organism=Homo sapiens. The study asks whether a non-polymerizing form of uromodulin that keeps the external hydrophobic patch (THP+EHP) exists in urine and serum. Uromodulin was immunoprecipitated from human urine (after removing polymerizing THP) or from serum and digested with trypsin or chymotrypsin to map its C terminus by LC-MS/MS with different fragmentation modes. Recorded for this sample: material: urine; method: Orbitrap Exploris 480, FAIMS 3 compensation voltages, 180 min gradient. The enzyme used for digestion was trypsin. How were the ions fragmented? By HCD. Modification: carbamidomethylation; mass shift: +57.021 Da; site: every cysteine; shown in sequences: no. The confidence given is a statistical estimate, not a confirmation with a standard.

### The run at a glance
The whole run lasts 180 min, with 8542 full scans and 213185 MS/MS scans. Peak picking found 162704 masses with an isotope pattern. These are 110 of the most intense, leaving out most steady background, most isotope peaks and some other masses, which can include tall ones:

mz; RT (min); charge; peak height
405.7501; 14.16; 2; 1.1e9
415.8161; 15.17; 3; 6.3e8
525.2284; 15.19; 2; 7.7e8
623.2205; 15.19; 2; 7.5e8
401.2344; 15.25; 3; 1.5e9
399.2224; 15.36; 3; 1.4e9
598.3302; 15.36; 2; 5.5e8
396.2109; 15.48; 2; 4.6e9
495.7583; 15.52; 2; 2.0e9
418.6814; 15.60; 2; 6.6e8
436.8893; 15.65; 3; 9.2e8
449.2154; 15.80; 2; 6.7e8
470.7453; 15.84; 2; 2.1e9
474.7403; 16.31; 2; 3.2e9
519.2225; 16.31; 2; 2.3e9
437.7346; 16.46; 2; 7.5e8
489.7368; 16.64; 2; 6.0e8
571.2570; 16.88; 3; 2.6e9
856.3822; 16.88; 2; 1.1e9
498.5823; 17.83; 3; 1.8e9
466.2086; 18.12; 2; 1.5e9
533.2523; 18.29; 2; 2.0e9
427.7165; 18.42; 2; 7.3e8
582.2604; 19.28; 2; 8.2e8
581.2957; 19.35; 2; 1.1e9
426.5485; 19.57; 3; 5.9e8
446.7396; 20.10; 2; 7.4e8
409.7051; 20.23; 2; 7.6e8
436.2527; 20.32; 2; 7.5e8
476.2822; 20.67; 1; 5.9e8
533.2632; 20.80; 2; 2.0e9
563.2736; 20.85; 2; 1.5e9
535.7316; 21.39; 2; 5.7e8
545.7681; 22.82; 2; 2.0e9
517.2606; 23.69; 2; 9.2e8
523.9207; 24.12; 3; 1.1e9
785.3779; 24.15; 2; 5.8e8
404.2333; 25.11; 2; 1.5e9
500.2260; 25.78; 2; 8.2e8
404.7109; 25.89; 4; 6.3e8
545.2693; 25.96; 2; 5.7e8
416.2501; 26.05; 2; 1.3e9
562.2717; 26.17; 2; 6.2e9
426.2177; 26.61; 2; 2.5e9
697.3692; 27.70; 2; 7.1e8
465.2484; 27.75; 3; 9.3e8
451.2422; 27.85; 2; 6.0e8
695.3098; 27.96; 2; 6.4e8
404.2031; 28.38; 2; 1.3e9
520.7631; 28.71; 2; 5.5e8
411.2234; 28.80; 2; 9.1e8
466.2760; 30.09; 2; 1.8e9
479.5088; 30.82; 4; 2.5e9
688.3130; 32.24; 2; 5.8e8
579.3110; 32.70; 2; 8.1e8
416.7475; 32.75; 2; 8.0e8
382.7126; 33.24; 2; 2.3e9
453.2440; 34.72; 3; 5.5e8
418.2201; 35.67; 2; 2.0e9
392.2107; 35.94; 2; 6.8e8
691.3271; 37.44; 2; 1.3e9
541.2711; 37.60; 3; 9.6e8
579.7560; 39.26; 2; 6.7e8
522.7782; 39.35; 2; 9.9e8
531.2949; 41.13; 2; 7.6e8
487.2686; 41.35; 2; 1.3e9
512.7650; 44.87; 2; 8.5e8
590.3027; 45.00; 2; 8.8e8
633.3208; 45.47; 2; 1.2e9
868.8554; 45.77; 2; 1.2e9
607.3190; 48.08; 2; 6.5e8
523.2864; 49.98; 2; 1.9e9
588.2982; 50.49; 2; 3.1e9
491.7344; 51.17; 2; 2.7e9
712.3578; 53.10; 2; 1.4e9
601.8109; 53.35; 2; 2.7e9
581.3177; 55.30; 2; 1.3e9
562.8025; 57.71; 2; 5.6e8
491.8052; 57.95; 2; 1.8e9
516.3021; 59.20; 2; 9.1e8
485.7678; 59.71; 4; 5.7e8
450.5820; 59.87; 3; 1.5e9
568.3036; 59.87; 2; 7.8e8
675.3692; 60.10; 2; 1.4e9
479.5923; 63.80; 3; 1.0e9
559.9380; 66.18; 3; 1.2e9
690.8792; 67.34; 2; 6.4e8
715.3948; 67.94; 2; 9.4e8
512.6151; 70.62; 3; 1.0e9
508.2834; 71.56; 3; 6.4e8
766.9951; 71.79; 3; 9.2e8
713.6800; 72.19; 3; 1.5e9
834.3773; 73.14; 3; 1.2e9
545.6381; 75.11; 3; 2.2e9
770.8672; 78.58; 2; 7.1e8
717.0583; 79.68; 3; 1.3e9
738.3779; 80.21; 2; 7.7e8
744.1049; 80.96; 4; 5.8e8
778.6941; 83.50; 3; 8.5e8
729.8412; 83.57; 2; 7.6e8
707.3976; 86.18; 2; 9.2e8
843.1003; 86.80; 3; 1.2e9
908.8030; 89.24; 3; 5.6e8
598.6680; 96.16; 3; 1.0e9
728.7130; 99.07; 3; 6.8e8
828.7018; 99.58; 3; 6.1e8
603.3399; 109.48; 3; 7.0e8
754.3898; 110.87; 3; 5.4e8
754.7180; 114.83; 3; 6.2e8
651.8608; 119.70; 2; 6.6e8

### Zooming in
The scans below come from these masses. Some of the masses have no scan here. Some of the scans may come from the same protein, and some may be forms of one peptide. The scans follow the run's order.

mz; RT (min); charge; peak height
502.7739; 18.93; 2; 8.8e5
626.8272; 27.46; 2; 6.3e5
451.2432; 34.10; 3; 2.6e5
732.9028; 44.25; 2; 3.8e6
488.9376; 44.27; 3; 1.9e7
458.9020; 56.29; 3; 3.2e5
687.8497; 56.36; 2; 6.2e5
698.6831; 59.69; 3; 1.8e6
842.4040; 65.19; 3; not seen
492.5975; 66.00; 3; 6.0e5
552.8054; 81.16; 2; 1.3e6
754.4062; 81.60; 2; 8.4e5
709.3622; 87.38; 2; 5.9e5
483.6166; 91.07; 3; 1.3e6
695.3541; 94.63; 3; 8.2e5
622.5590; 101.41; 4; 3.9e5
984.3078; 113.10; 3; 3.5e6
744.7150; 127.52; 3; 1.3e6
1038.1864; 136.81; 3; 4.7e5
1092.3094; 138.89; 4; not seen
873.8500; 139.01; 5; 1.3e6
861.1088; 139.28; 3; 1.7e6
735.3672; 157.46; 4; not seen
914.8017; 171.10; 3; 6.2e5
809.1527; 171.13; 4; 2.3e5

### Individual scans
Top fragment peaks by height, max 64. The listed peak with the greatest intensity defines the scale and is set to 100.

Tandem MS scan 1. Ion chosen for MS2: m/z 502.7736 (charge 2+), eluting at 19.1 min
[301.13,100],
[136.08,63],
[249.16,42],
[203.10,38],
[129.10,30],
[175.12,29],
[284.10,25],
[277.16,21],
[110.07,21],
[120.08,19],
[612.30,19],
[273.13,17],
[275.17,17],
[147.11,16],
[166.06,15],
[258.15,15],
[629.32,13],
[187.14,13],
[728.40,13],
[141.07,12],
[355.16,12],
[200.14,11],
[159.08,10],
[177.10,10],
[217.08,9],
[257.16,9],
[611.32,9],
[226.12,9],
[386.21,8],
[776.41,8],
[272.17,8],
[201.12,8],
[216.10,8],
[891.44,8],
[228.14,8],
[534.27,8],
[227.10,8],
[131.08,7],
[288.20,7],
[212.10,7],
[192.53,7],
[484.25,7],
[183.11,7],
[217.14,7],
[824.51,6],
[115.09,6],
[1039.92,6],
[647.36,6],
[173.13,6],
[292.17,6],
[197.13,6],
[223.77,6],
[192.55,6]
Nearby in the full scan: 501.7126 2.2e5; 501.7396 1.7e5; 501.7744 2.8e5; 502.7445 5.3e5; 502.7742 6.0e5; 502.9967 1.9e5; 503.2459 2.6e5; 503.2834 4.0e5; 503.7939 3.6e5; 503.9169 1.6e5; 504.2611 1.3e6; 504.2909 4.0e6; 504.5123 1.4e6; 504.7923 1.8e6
ID: IYVQPEQK (0.99)
Interpreted peaks:
y1-H2O 129.10
imm(Y) 136.08
y1 147.11
a2 249.16
y2-H2O 257.16
y2-NH3 258.15
y2 275.17
b2 277.16
internal QPE 355.16
y3-H2O 386.21
y4-NH3 484.25
y5-H2O 611.32
y5-NH3 612.30
y5 629.32
y6 728.40

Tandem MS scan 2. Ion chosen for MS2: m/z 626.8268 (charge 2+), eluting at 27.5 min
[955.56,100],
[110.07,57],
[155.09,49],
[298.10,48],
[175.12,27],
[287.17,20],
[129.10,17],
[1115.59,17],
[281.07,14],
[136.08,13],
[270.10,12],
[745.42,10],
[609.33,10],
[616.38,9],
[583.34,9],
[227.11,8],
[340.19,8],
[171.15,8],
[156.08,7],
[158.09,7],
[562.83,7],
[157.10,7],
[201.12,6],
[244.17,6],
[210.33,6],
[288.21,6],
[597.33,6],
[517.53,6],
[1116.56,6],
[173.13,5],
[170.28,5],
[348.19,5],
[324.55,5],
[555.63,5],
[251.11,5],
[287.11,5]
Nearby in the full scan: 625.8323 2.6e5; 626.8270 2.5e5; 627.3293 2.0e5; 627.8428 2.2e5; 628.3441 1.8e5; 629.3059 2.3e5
ID: HCPIETQVLR (0.99)
Interpreted peaks:
imm(H) 110.07
y1-NH3 158.09
y1 175.12
a2 270.10
y2 288.21
b2 298.10
internal PIE 340.19
y5 616.38
y6 745.42
y8 955.56
y9 1115.59

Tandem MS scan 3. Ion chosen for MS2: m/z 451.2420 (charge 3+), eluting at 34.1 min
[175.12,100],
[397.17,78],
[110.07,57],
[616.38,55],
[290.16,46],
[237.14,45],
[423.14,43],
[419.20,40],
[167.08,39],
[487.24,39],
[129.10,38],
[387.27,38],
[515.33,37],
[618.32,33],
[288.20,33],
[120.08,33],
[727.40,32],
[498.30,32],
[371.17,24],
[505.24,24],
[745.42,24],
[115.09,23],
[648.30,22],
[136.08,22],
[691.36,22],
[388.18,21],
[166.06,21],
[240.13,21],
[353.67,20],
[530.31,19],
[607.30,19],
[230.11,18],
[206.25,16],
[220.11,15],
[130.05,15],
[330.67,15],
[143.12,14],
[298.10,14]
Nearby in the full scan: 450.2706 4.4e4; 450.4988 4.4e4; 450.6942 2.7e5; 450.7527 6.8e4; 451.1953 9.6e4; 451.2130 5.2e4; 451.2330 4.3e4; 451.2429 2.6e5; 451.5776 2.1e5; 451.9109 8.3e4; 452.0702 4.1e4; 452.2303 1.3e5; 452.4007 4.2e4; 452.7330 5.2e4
Compared with scan 2, the neutral mass is about 99.07 Da heavier. The peaks in common include that scan's y1, y2, y5 and y6. Shifted by that mass: scan 2's b2 to 397.17 (b3 here).
ID: VHCPIETQVLR (0.99)
Interpreted peaks:
imm(H) 110.07
y1 175.12
internal TQ 230.11
b2 237.14
y2 288.20
internal HC 298.10
internal CPI 371.17
y3 387.27
b3 397.17
b7++ 419.20
y4-NH3 498.30
y4 515.33
b5 607.30
y5 616.38
y10-NH3++ 618.32
y6-H2O 727.40
y6 745.42

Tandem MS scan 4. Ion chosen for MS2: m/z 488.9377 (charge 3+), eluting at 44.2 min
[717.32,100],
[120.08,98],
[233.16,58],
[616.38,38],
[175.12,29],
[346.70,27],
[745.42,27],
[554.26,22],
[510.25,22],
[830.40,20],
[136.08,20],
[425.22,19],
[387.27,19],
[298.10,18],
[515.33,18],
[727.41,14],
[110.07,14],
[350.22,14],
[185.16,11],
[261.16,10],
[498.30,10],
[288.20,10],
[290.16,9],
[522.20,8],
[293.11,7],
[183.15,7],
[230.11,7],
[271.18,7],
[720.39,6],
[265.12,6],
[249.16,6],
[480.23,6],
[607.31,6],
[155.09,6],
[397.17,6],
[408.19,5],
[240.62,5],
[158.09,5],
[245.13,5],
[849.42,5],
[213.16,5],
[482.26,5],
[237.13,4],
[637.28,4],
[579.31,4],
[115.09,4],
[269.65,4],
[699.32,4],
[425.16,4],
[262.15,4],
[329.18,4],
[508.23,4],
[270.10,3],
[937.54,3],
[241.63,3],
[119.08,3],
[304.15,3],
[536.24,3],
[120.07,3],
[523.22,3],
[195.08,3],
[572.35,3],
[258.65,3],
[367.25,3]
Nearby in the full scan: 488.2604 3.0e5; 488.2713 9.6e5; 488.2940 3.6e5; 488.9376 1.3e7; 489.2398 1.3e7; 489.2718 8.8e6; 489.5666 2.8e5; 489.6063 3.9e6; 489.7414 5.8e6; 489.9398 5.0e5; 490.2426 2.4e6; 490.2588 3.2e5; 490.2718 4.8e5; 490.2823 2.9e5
Relative to scan 3, the neutral mass is about 113.09 Da heavier. Recurring here: scan 3's y1, y2, y3, y4, y5 and y6. Moved by the same mass: scan 3's b2 to 350.22 (b3 here), b3 to 510.25 (b4 here), b5 to 720.39 (b6 here).
ID: LVHCPIETQVLR (0.99)
Interpreted peaks:
imm(H) 110.07
y1-NH3 158.09
y1 175.12
a2 185.16
b2 213.16
y2-NH3 271.18
y2 288.20
b5++ 304.15
internal TQV 329.18
b3 350.22
y3 387.27
internal VHC 397.17
b7++ 425.22
a4 482.26
y4-NH3 498.30
internal HCPI 508.23
b4 510.25
y4 515.33
a5 579.31
b5 607.31
y5 616.38
b6 720.39
y6-H2O 727.41
y6 745.42
b7 849.42
y8-H2O 937.54

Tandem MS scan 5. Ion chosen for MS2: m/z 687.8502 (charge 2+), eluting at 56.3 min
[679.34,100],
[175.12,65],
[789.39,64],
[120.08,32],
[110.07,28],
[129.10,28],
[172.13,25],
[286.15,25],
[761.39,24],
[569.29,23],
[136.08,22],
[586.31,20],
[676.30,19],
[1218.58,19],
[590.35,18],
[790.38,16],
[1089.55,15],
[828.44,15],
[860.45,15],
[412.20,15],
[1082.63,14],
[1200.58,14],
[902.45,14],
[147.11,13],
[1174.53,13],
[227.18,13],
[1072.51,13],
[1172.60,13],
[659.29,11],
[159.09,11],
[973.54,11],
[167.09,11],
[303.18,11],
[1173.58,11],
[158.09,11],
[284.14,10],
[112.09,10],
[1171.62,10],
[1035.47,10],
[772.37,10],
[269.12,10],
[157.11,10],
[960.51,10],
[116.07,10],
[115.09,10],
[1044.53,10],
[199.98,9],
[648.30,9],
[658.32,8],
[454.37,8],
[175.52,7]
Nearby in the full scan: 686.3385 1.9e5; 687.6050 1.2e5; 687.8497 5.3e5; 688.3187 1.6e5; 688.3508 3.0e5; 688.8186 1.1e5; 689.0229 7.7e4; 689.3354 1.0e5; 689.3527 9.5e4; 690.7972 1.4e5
ID: REENFLPWQR (0.99)
Interpreted peaks:
imm(R-NH3) 112.09
imm(F) 120.08
y1-H2O 157.11
y1-NH3 158.09
imm(W) 159.09
y1 175.12
b2-NH3 269.12
internal PW 284.14
b2 286.15
y2 303.18
internal PWQ 412.20
y4-NH3 569.29
y4 586.31
b5-NH3 659.29
b5 676.30
p-NH3++ 679.34
b6-NH3 772.37
b6 789.39
y7 960.51
a8 1044.53
b8 1072.51
y8 1089.55
b9 1200.58
y9 1218.58

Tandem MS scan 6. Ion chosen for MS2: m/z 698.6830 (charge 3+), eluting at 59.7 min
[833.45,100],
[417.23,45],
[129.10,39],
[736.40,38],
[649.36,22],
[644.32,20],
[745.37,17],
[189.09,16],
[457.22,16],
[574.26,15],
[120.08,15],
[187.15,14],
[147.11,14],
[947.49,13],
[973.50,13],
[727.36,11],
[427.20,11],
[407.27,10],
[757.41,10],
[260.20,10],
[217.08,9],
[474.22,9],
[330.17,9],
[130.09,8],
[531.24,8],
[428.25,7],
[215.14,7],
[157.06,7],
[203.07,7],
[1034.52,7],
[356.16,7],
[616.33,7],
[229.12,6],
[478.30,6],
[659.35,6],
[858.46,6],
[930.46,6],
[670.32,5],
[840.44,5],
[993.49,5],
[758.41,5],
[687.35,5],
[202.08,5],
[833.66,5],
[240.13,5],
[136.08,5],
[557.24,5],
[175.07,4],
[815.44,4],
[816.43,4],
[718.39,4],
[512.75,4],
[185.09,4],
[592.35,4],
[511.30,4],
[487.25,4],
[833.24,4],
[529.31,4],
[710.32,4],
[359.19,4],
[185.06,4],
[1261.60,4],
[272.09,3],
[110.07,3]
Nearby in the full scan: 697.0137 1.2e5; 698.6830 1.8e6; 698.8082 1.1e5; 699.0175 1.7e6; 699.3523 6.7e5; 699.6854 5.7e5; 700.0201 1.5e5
ID: SEKEGITLN[+0.9840]SSNPSGNAFLK (0.99)
Interpreted peaks:
imm(F) 120.08
y1-H2O 129.10
y1-NH3 130.09
y1 147.11
internal SS-H2O 157.06
internal SS 175.07
internal N[+0.9840]S-H2O 185.06
internal PS 185.09
internal IT-CO 187.15
a2 189.09
internal SN 202.08
internal N[+0.9840]S 203.07
internal IT 215.14
b2 217.08
internal LN[+0.9840] 229.12
y2 260.20
internal TLN[+0.9840] 330.17
internal NPSG 356.16
y3 407.27
y8++ 417.23
internal PSGNA 427.20
internal KEGI 428.25
b4 474.22
y4 478.30
b9++ 487.25
b5 531.24
internal PSGNAF 574.26
y5 592.35
b6 644.32
y6 649.36
y7-H2O 718.39
b7-H2O 727.36
y7 736.40
b7 745.37
y8-H2O 815.44
y8-NH3 816.43
y8 833.45
b8-H2O 840.44
b8 858.46
y9-NH3 930.46
y9 947.49
b9 973.50
y10 1034.52
b12 1261.60

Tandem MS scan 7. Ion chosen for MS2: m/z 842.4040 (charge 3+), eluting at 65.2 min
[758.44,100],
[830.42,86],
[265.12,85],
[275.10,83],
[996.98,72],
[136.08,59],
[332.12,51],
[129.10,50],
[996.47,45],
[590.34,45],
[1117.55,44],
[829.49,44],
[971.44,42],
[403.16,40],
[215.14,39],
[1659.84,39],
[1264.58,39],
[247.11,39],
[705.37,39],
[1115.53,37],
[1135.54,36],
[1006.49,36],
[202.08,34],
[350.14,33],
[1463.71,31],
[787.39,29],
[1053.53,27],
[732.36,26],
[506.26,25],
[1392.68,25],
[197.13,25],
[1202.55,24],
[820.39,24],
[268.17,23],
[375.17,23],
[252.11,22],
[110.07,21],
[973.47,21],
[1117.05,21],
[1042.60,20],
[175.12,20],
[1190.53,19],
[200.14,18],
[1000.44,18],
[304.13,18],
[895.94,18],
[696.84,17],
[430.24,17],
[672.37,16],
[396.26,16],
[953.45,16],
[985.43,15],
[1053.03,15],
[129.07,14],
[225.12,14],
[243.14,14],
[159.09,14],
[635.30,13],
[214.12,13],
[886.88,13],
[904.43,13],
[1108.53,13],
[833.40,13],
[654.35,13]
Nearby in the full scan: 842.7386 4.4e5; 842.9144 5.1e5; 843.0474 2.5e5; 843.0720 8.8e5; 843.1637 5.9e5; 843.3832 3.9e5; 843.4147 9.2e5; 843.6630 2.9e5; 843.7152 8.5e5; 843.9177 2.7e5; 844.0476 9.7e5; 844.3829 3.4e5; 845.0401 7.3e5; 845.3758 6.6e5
ID: EYGALSNMPVAKEESVDDKWTR (0.99)
Interpreted peaks:
internal GA 129.07
imm(Y) 136.08
imm(W) 159.09
y1 175.12
internal PV 197.13
internal AK 200.14
internal SN 202.08
a2 265.12
internal PVA 268.17
b2-H2O 275.10
b3-H2O 332.12
b3 350.14
internal PVAK 396.26
b4-H2O 403.16
y4 590.34
internal PVAKEE 654.35
y11++ 696.84
y5 705.37
y12++ 732.36
y6 820.39
y14++ 830.42
y15++ 895.94
y17++ 996.47
y17++ M+1 996.98
y8 1006.49
y18++ 1053.03
y18++ M+1 1053.53
y20-NH3++ 1108.53
b11-H2O 1115.53
y20++ 1117.05
y9-H2O 1117.55
y9 1135.54
y10 1264.58
y11 1392.68
y12 1463.71
y14 1659.84

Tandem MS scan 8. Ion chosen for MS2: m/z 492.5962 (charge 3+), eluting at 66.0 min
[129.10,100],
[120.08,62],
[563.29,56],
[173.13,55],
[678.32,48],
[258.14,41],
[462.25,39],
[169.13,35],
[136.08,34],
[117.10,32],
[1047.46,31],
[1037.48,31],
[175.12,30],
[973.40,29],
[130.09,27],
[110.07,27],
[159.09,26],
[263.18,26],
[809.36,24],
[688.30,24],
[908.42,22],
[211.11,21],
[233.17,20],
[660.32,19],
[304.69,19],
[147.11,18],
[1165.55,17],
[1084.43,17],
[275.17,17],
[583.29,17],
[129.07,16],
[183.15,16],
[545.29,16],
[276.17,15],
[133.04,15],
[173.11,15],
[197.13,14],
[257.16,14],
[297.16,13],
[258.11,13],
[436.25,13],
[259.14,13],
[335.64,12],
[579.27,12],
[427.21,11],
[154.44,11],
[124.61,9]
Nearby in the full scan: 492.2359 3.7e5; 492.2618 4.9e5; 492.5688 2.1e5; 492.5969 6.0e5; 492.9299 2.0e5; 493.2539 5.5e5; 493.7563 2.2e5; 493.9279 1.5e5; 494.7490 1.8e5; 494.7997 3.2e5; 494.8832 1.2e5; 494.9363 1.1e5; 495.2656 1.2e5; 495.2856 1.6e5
ID: LPVKEVMDTWTR picked at isotope +1 (0.99)
Interpreted peaks:
imm(W) 159.09
y1 175.12
a2 183.15
y2-NH3 259.14
b5-H2O++ 275.17
y2 276.17
y3 462.25
y4 563.29
y9++ 583.29
y5-H2O 660.32
y5 678.32
y6 809.36
y7 908.42
y8 1037.48

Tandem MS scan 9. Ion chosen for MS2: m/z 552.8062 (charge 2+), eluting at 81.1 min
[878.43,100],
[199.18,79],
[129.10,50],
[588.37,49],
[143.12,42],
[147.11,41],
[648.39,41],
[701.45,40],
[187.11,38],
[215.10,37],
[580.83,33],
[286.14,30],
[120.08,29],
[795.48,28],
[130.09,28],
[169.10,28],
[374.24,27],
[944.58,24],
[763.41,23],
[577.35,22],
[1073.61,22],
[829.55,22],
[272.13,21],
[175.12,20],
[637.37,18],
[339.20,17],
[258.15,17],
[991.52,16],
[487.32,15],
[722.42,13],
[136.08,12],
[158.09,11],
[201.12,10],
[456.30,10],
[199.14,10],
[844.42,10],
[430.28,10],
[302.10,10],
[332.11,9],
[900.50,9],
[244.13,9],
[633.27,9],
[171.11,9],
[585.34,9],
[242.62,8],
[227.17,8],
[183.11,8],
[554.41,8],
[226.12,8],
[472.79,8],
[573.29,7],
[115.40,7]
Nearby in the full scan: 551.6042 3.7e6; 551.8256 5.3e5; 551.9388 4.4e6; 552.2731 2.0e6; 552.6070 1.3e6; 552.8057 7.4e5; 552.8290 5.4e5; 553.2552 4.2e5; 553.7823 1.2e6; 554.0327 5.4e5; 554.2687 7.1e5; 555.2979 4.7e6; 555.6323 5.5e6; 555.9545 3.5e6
ID: LIDDAFALAR (0.99)
Interpreted peaks:
imm(F) 120.08
y1-NH3 158.09
y1 175.12
a2 199.18
b2 227.17
internal DDA 302.10
y4 430.28
y5 577.35
y6 648.39
y7 763.41
y8 878.43
y9 991.52

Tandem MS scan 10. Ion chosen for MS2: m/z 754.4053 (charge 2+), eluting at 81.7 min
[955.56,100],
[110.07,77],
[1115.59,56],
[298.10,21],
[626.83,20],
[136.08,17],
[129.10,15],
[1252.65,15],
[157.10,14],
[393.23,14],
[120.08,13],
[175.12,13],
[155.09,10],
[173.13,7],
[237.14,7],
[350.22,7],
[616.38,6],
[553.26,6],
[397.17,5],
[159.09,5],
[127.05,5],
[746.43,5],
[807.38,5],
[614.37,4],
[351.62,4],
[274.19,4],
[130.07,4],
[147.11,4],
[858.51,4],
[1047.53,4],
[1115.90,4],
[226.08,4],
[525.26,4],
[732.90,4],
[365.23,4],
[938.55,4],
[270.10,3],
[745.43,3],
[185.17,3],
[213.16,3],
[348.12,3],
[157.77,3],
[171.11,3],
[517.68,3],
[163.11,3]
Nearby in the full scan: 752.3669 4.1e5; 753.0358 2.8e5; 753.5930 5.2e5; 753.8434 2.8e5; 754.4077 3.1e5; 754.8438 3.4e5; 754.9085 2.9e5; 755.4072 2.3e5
Compared with scan 4, the neutral mass is about 43.00 Da heavier. Recurring here: that scan's y1, y5 and y6. Shifted by that mass: scan 4's b3 to 393.23, b4 to 553.26.
ID: [+43.0058]-LVHCPIETQVLR (0.85)
Interpreted peaks:
imm(H) 110.07
a1 129.10
b1 157.10
y1 175.12
internal VL-CO 185.17
internal VL 213.16
internal VH 237.14
internal HC-CO 270.10
internal HC 298.10
a3 365.23
b3 393.23
internal VHC 397.17
a4 525.26
b4 553.26
y5 616.38
y10++ 626.83
y6 745.43
y7 858.51
y8 955.56
y9 1115.59
y10 1252.65

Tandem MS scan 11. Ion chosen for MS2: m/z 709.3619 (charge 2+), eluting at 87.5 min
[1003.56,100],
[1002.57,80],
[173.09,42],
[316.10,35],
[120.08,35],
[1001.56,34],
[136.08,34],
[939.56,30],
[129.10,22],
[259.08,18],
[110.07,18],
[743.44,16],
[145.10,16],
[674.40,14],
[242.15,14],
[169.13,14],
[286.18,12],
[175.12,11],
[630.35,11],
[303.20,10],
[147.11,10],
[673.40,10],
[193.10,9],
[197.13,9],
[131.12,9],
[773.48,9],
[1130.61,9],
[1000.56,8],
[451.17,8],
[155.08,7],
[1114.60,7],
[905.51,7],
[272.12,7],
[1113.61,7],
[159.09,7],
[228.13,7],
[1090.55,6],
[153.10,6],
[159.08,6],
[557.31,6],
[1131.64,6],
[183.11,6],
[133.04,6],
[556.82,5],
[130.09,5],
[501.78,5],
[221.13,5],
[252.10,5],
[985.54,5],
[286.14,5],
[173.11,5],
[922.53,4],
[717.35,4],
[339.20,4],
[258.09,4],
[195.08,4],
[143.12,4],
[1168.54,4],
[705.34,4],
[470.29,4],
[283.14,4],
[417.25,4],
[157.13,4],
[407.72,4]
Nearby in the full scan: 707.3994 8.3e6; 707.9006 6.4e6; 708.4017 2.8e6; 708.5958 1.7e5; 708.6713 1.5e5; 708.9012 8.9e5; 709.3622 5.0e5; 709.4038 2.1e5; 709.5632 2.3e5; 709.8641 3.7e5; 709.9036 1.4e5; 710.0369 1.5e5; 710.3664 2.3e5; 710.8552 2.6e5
ID: [-17.0265]-QM[+15.9949]GYPVLNVNGVK (0.99)
Interpreted peaks:
y1-H2O 129.10
y1-NH3 130.09
imm(Y) 136.08
y1 147.11
b2-CH4SO 195.08
b3-CH4SO 252.10
b2 259.08
y3-NH3 286.18
y3 303.20
b3 316.10
y4 417.25
y9++ 470.29
y6 630.35
y7 743.44
y9-NH3 922.53
y9 939.56

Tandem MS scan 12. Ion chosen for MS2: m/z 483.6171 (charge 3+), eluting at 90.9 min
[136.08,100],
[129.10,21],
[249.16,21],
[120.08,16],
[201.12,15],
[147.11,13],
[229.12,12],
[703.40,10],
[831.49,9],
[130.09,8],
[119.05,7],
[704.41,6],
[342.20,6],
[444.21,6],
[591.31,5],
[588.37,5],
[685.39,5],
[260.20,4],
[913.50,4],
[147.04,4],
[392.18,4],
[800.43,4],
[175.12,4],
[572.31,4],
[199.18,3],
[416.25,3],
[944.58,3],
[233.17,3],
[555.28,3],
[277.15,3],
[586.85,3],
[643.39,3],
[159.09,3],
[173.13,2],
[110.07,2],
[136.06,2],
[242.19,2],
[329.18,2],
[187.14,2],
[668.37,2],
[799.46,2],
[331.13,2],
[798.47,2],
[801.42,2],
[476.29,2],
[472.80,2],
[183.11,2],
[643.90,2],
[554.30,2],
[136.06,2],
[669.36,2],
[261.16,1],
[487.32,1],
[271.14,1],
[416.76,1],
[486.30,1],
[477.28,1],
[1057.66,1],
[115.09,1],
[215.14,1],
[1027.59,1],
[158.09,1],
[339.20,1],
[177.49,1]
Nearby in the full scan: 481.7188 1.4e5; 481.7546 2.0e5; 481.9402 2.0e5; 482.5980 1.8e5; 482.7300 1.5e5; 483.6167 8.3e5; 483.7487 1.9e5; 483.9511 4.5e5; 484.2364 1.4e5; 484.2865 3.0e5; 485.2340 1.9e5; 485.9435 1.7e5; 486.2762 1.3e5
ID: YLDLLKDTNLIK (0.99)
Interpreted peaks:
y1-H2O 129.10
y1-NH3 130.09
imm(Y) 136.08
y1 147.11
y3++ 187.14
internal LD-CO 201.12
internal LD 229.12
y2-H2O 242.19
a2 249.16
y2 260.20
b2 277.15
internal TNL 329.18
internal DTN 331.13
b3 392.18
y7++ 416.25
internal DTNL 444.21
y8++ 472.80
y4 487.32
y10++ 586.85
y5 588.37
y11++ 643.39
y6-H2O 685.39
y6 703.40
y7 831.49
y8 944.58
y9 1057.66

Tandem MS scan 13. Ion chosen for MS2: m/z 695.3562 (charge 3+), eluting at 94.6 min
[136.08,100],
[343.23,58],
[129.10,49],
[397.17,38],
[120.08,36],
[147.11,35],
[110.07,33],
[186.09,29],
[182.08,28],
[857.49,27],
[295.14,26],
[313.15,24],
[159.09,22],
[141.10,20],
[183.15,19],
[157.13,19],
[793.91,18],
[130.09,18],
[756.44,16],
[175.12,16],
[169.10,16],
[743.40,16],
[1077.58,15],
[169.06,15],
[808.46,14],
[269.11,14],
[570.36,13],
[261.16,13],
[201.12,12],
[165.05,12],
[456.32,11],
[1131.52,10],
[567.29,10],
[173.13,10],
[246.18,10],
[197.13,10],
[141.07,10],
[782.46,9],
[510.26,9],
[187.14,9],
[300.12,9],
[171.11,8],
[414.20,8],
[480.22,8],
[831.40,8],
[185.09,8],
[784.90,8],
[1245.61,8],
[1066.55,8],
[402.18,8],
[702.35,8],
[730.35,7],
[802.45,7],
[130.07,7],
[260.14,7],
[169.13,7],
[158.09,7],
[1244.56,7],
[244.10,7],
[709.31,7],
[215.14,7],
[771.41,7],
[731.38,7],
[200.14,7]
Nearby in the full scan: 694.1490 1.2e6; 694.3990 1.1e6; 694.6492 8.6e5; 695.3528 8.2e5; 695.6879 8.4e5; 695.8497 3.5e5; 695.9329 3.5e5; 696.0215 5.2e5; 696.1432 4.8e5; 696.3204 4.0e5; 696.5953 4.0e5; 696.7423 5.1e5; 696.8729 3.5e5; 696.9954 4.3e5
ID: ANPSQPPSDLGYTWNIPVK (0.99)
Interpreted peaks:
y1-H2O 129.10
y1-NH3 130.09
imm(Y) 136.08
y1 147.11
a2 158.09
imm(W) 159.09
b2-NH3 169.06
b2 186.09
y2 246.18
internal PSQ-H2O 295.14
internal PSD 300.12
internal PSQ 313.15
y3 343.23
internal PPSD 397.17
internal TWN 402.18
y4 456.32
b5-H2O 480.22
internal PPSDL 510.26
y5 570.36
y6 756.44
y14++ 793.91
y7 857.49
y9 1077.58

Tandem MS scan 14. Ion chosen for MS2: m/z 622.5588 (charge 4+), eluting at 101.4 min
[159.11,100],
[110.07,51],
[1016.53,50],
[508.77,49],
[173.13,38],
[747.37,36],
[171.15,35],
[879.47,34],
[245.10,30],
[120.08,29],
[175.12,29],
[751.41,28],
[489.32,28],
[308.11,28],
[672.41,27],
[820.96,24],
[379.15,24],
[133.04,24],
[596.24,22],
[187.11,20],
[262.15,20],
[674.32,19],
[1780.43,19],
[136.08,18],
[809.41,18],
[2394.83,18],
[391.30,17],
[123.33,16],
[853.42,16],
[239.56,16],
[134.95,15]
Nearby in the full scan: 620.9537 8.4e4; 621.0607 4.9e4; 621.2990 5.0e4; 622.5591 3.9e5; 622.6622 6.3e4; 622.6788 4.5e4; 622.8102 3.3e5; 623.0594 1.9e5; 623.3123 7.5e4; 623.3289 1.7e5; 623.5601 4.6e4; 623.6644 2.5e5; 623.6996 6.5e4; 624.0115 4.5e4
ID: SVPM[+15.9949]STYLVCFAVHQFDSVKR (0.90)
Interpreted peaks:
imm(H) 110.07
imm(F) 120.08
imm(C(cam)) 133.04
imm(Y) 136.08
a2 159.11
y1 175.12
b2 187.11
internal PM[+15.9949] 245.10
internal CF 308.11
internal CFA 379.15
y4 489.32
y8++ 508.77
internal PM[+15.9949]STY 596.24
y12++ 747.37
y6 751.41
y7 879.47
y8 1016.53

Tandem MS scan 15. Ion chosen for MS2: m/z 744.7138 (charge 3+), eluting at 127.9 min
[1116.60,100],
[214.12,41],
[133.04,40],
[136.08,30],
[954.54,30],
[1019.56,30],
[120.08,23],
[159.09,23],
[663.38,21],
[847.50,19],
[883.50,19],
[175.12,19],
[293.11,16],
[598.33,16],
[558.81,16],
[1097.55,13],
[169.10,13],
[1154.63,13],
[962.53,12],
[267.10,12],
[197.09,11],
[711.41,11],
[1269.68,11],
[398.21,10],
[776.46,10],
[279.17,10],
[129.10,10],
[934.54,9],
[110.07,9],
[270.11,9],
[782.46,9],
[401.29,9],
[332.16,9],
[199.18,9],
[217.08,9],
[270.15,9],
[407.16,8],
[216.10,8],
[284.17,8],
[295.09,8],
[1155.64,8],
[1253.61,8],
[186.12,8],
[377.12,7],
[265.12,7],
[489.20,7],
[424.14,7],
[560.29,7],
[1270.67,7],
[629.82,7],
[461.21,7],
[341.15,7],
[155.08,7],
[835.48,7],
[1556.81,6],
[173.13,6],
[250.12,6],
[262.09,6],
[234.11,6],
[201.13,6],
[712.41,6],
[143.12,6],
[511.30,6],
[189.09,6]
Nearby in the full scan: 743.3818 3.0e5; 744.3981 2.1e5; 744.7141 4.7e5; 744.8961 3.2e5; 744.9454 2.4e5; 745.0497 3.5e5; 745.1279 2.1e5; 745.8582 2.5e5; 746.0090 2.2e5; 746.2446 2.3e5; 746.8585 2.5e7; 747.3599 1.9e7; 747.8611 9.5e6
ID: VNYEVATWDSIATALSLNHK (0.99)
Interpreted peaks:
imm(H) 110.07
y1-H2O 129.10
imm(Y) 136.08
imm(W) 159.09
a2 186.12
b2-NH3 197.09
b2 214.12
y2 284.17
y3 398.21
internal NYE 407.16
b4-NH3 489.20
y4 511.30
y5 598.33
y6 711.41
y7 782.46
y8 883.50
y9 954.54
y12 1269.68
y14 1556.81

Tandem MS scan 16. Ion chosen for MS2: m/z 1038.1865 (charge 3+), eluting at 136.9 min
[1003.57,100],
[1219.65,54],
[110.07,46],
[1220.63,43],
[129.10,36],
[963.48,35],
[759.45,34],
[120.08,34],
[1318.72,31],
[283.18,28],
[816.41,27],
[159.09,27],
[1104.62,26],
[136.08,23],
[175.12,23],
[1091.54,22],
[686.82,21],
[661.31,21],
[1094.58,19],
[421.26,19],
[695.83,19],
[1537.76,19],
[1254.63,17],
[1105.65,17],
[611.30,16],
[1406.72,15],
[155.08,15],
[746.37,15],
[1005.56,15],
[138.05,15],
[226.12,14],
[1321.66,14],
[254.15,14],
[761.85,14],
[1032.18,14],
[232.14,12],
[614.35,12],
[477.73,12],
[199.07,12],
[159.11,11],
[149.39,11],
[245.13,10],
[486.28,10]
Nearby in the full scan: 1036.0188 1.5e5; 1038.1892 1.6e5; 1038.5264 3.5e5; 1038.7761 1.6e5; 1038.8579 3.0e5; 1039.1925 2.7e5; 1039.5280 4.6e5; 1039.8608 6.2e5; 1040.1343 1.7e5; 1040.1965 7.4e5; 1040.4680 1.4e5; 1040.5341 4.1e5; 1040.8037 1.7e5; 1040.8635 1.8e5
ID: HPPVQWAFQETSVESAVDTPFPAGIFVR (0.90)
Interpreted peaks:
imm(H) 110.07
imm(F) 120.08
imm(W) 159.09
y1 175.12
internal PAG 226.12
internal PF 245.13
y3 421.26
b11++ 661.31
b12-H2O++ 695.83
y7 759.45
b7 816.41
b8 963.48
y9 1003.57
p-H2O+++ 1032.18
b9 1091.54
y10 1104.62
y11 1219.65
y12 1318.72
b11 1321.66

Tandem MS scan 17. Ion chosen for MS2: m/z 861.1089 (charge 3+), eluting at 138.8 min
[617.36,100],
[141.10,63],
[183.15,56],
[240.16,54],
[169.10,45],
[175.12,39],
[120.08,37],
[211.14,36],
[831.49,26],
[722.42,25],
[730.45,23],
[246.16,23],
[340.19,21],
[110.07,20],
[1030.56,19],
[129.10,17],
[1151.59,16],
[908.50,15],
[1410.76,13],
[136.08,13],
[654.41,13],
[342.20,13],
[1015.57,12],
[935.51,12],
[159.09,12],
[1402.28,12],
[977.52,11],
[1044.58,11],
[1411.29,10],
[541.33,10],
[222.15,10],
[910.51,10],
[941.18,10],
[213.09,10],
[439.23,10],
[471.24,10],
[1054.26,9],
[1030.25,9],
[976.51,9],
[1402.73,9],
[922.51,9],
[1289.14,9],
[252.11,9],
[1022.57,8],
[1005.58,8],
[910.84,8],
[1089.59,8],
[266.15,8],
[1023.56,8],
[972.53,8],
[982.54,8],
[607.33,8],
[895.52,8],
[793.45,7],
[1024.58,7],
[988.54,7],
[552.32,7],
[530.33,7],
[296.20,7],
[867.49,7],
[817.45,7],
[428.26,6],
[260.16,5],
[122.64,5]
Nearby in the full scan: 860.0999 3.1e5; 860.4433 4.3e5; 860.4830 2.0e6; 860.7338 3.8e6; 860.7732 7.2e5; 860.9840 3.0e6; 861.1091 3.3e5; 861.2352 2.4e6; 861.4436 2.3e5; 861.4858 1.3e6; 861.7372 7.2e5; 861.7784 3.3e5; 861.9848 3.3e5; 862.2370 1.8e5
ID: LDKIAIPDFGTGAMENWGLITYR (0.90)
Interpreted peaks:
imm(F) 120.08
imm(Y) 136.08
imm(W) 159.09
y1 175.12
b3-NH3 340.19
y3 439.23
b5 541.33
y4 552.32
b6 654.41
y6 722.42
y7 908.50
y9 1151.59

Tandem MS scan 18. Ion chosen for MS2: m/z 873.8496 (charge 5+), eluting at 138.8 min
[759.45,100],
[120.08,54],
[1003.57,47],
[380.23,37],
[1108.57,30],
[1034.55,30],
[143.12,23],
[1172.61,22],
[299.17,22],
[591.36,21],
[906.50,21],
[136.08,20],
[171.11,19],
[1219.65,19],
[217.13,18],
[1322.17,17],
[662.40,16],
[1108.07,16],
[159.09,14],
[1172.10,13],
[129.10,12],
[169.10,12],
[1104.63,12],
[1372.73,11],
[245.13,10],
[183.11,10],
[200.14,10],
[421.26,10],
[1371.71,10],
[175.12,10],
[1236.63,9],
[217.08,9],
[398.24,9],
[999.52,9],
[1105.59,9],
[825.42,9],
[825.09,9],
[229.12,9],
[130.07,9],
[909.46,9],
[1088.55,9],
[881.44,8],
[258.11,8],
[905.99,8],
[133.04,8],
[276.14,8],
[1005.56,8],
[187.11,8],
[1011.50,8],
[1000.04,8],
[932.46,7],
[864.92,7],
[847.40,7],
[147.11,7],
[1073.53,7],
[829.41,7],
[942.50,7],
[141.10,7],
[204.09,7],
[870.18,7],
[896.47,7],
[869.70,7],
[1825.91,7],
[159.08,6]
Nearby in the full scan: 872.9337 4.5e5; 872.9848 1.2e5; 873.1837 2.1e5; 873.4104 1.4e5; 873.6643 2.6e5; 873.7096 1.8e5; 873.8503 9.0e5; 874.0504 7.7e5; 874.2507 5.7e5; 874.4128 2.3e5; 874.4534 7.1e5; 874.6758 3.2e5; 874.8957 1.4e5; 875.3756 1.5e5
ID: GLQVALEEFHKHPPVQWAFQETSVESAVDTPFPAGIFVR picked at isotope +1 (0.90)
Interpreted peaks:
imm(F) 120.08
internal PA-CO 141.10
a2 143.12
internal SA 159.08
imm(W) 159.09
internal PA 169.10
b2 171.11
y1 175.12
internal SV 187.11
internal ES 217.08
internal PF-CO 217.13
internal VE 229.12
internal PF 245.13
internal QE 258.11
internal FQ 276.14
b3 299.17
y7++ 380.23
b4 398.24
y3 421.26
y5 591.36
y6 662.40
y7 759.45
y17++ 896.47
b16++ 905.99
y8 906.50
y9 1003.57
y19++ 1011.50
b18++ 1034.55
y10 1104.63
b19++ 1108.07
b19++ M+1 1108.57
b20++ 1172.10
b20++ M+1 1172.61
y11 1219.65
b21++ 1236.63
b23-NH3++ 1322.17
b12-H2O 1371.71
y13-NH3 1372.73

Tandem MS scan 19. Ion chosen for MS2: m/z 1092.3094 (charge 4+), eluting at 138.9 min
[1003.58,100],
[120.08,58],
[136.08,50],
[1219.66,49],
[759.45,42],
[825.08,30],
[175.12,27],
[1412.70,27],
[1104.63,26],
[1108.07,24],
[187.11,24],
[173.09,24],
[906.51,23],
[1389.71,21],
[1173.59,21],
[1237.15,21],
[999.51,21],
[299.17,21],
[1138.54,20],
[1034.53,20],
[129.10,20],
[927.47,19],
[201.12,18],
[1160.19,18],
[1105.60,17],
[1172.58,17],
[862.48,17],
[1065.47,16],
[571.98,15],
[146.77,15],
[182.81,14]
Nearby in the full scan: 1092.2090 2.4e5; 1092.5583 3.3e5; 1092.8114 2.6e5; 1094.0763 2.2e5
ID: GLQVALEEFHKHPPVQWAFQETSVESAVDTPFPAGIFVR picked at isotope +2 (0.90)
Interpreted peaks:
imm(F) 120.08
y1 175.12
internal SV 187.11
b3 299.17
y7 759.45
y8 906.51
y9 1003.58
b18++ 1034.53
y10 1104.63
b19++ 1108.07
y11 1219.66
b12 1389.71

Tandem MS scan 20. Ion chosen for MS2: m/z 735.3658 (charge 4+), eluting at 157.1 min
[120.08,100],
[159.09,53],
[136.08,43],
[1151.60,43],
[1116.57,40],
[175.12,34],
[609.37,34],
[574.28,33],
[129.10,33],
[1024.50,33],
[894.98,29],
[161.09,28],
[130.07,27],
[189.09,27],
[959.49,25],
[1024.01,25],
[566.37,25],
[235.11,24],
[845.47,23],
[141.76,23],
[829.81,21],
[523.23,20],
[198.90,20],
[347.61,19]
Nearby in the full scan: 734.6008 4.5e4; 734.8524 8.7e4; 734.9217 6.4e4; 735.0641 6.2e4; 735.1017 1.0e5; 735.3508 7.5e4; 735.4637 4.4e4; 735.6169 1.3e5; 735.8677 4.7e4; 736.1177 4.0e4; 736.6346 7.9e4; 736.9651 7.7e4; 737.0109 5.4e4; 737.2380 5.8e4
ID: TSDFWAALEEASRLPVKEVMDTWTR (0.90)
Interpreted peaks:
imm(F) 120.08
imm(W) 159.09
a2 161.09
y1 175.12
b2 189.09
y9-H2O++ 574.28
y15++ 894.98
y16++ 959.49
y17++ 1024.01
y20++ 1151.60

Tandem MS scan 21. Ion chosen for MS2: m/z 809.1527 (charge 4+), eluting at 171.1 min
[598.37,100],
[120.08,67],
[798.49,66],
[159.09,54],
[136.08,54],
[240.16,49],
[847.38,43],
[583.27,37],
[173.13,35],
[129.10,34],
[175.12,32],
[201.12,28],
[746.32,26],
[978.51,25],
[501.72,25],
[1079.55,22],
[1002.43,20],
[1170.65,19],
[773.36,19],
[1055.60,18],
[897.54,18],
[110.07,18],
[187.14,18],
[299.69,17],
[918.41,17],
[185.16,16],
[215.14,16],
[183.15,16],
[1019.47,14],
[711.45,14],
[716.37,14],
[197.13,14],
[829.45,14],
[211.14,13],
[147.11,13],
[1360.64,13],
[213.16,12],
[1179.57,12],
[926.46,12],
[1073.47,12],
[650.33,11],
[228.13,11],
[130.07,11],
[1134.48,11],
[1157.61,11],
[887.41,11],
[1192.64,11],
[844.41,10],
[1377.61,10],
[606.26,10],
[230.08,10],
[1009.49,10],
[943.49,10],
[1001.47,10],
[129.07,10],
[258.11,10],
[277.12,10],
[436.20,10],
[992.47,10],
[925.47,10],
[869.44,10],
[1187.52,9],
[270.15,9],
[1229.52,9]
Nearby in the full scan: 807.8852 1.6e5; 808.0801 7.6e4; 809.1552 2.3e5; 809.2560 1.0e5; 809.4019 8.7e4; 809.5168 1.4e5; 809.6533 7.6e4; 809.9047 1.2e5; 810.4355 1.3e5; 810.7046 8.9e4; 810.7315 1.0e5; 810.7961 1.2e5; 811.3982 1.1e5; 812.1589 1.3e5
ID: MGDREALNN[+0.9840]ASSLFEQWLN[+0.9840]GTVSLPVNLR (0.85); MGDREALN[+0.9840]NASSLFEQWLN[+0.9840]GTVSLPVNLR (0.05)
Localization is not certain.
Interpreted peaks (top candidate):
imm(F) 120.08
imm(W) 159.09
y1 175.12
y5++ 299.69
b9++ 501.72
y5 598.37
y6 711.45
b7 773.36
y7 798.49
b8 887.41
y8 897.54
b9 1002.43
b10 1073.47
y11 1170.65
b12-H2O 1229.52
b13 1360.64

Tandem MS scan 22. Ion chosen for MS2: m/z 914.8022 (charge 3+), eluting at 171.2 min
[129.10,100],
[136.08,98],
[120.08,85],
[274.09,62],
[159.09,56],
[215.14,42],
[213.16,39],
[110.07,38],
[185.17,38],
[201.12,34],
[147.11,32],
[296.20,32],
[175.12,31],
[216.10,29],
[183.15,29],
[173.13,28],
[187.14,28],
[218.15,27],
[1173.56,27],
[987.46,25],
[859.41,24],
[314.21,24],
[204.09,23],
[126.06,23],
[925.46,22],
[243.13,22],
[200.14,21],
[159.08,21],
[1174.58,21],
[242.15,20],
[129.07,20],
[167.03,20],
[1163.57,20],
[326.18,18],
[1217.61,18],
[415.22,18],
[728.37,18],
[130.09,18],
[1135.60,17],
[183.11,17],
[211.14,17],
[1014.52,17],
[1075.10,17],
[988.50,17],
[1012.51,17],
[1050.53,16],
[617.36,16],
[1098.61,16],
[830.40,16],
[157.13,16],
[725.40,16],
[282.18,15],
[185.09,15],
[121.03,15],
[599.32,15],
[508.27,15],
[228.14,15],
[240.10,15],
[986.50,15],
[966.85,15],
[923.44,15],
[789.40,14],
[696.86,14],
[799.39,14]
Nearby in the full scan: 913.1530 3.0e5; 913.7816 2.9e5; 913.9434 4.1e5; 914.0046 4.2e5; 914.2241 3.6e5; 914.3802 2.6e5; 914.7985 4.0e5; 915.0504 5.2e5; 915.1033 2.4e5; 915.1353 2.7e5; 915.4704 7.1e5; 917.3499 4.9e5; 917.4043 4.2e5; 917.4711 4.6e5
ID: IVTIAEPFNTELQLWQMESFFAK (0.90)
Interpreted peaks:
imm(F) 120.08
y1-H2O 129.10
y1-NH3 130.09
y1 147.11
imm(W) 159.09
y3++ 183.11
a2 185.17
y2-H2O 200.14
y2-NH3 201.12
b2 213.16
y2 218.15
b3-H2O 296.20
b3 314.21
internal TIAE 415.22
y5 599.32
y6 728.37
y7 859.41
y8 987.46
y9 1173.56

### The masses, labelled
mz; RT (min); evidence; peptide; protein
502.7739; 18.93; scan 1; IYVQPEQK; ENPEP
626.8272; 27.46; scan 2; HCPIETQVLR; RARRES2
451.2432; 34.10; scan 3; VHCPIETQVLR; RARRES2
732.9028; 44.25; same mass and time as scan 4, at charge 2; LVHCPIETQVLR; RARRES2
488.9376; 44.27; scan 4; LVHCPIETQVLR; RARRES2
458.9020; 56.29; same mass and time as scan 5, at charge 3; REENFLPWQR; ENPEP
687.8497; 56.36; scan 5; REENFLPWQR; ENPEP
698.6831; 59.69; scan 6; SEKEGITLN[+0.9840]SSNPSGNAFLK; ENPEP
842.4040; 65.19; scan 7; EYGALSNMPVAKEESVDDKWTR; ENPEP
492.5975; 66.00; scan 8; LPVKEVMDTWTR picked at isotope +1; ENPEP
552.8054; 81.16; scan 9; LIDDAFALAR; ENPEP
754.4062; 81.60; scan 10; [+43.0058]-LVHCPIETQVLR; RARRES2
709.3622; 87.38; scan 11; [-17.0265]-QM[+15.9949]GYPVLNVNGVK; ENPEP
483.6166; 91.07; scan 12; YLDLLKDTNLIK; ENPEP
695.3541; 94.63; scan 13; ANPSQPPSDLGYTWNIPVK; ENPEP
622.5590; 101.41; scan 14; SVPM[+15.9949]STYLVCFAVHQFDSVKR; ENPEP
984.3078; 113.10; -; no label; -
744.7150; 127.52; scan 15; VNYEVATWDSIATALSLNHK; ENPEP
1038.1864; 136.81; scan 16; HPPVQWAFQETSVESAVDTPFPAGIFVR; RARRES2
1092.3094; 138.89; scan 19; GLQVALEEFHKHPPVQWAFQETSVESAVDTPFPAGIFVR picked at isotope +2; RARRES2
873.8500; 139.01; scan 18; GLQVALEEFHKHPPVQWAFQETSVESAVDTPFPAGIFVR picked at isotope +1; RARRES2
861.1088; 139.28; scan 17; LDKIAIPDFGTGAMENWGLITYR; ENPEP
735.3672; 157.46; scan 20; TSDFWAALEEASRLPVKEVMDTWTR; ENPEP
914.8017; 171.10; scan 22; IVTIAEPFNTELQLWQMESFFAK; ENPEP
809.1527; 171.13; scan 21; MGDREALNN[+0.9840]ASSLFEQWLN[+0.9840]GTVSLPVNLR (site uncertain); ENPEP

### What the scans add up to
- Scans 1, 5, 6, 7, 8, 9, 11, 12, 13, 14, 15, 17, 20, 21 and 22: 15 peptides of Glutamyl aminopeptidase (ENPEP, Q07075). These scans cover residues 252-273, 279-299, 309-316, 346-368, 516-553, 566-584, 599-618, 629-648, 658-667, 685-694, 755-783, 835-846 and 892-914 of its 957 residues.
- Scans 2, 3, 4, 10, 16, 18 and 19: 5 peptides of Retinoic acid receptor responder protein 2 (RARRES2, Q99969). These scans cover residues 29-67 and 114-125 of its 163 residues.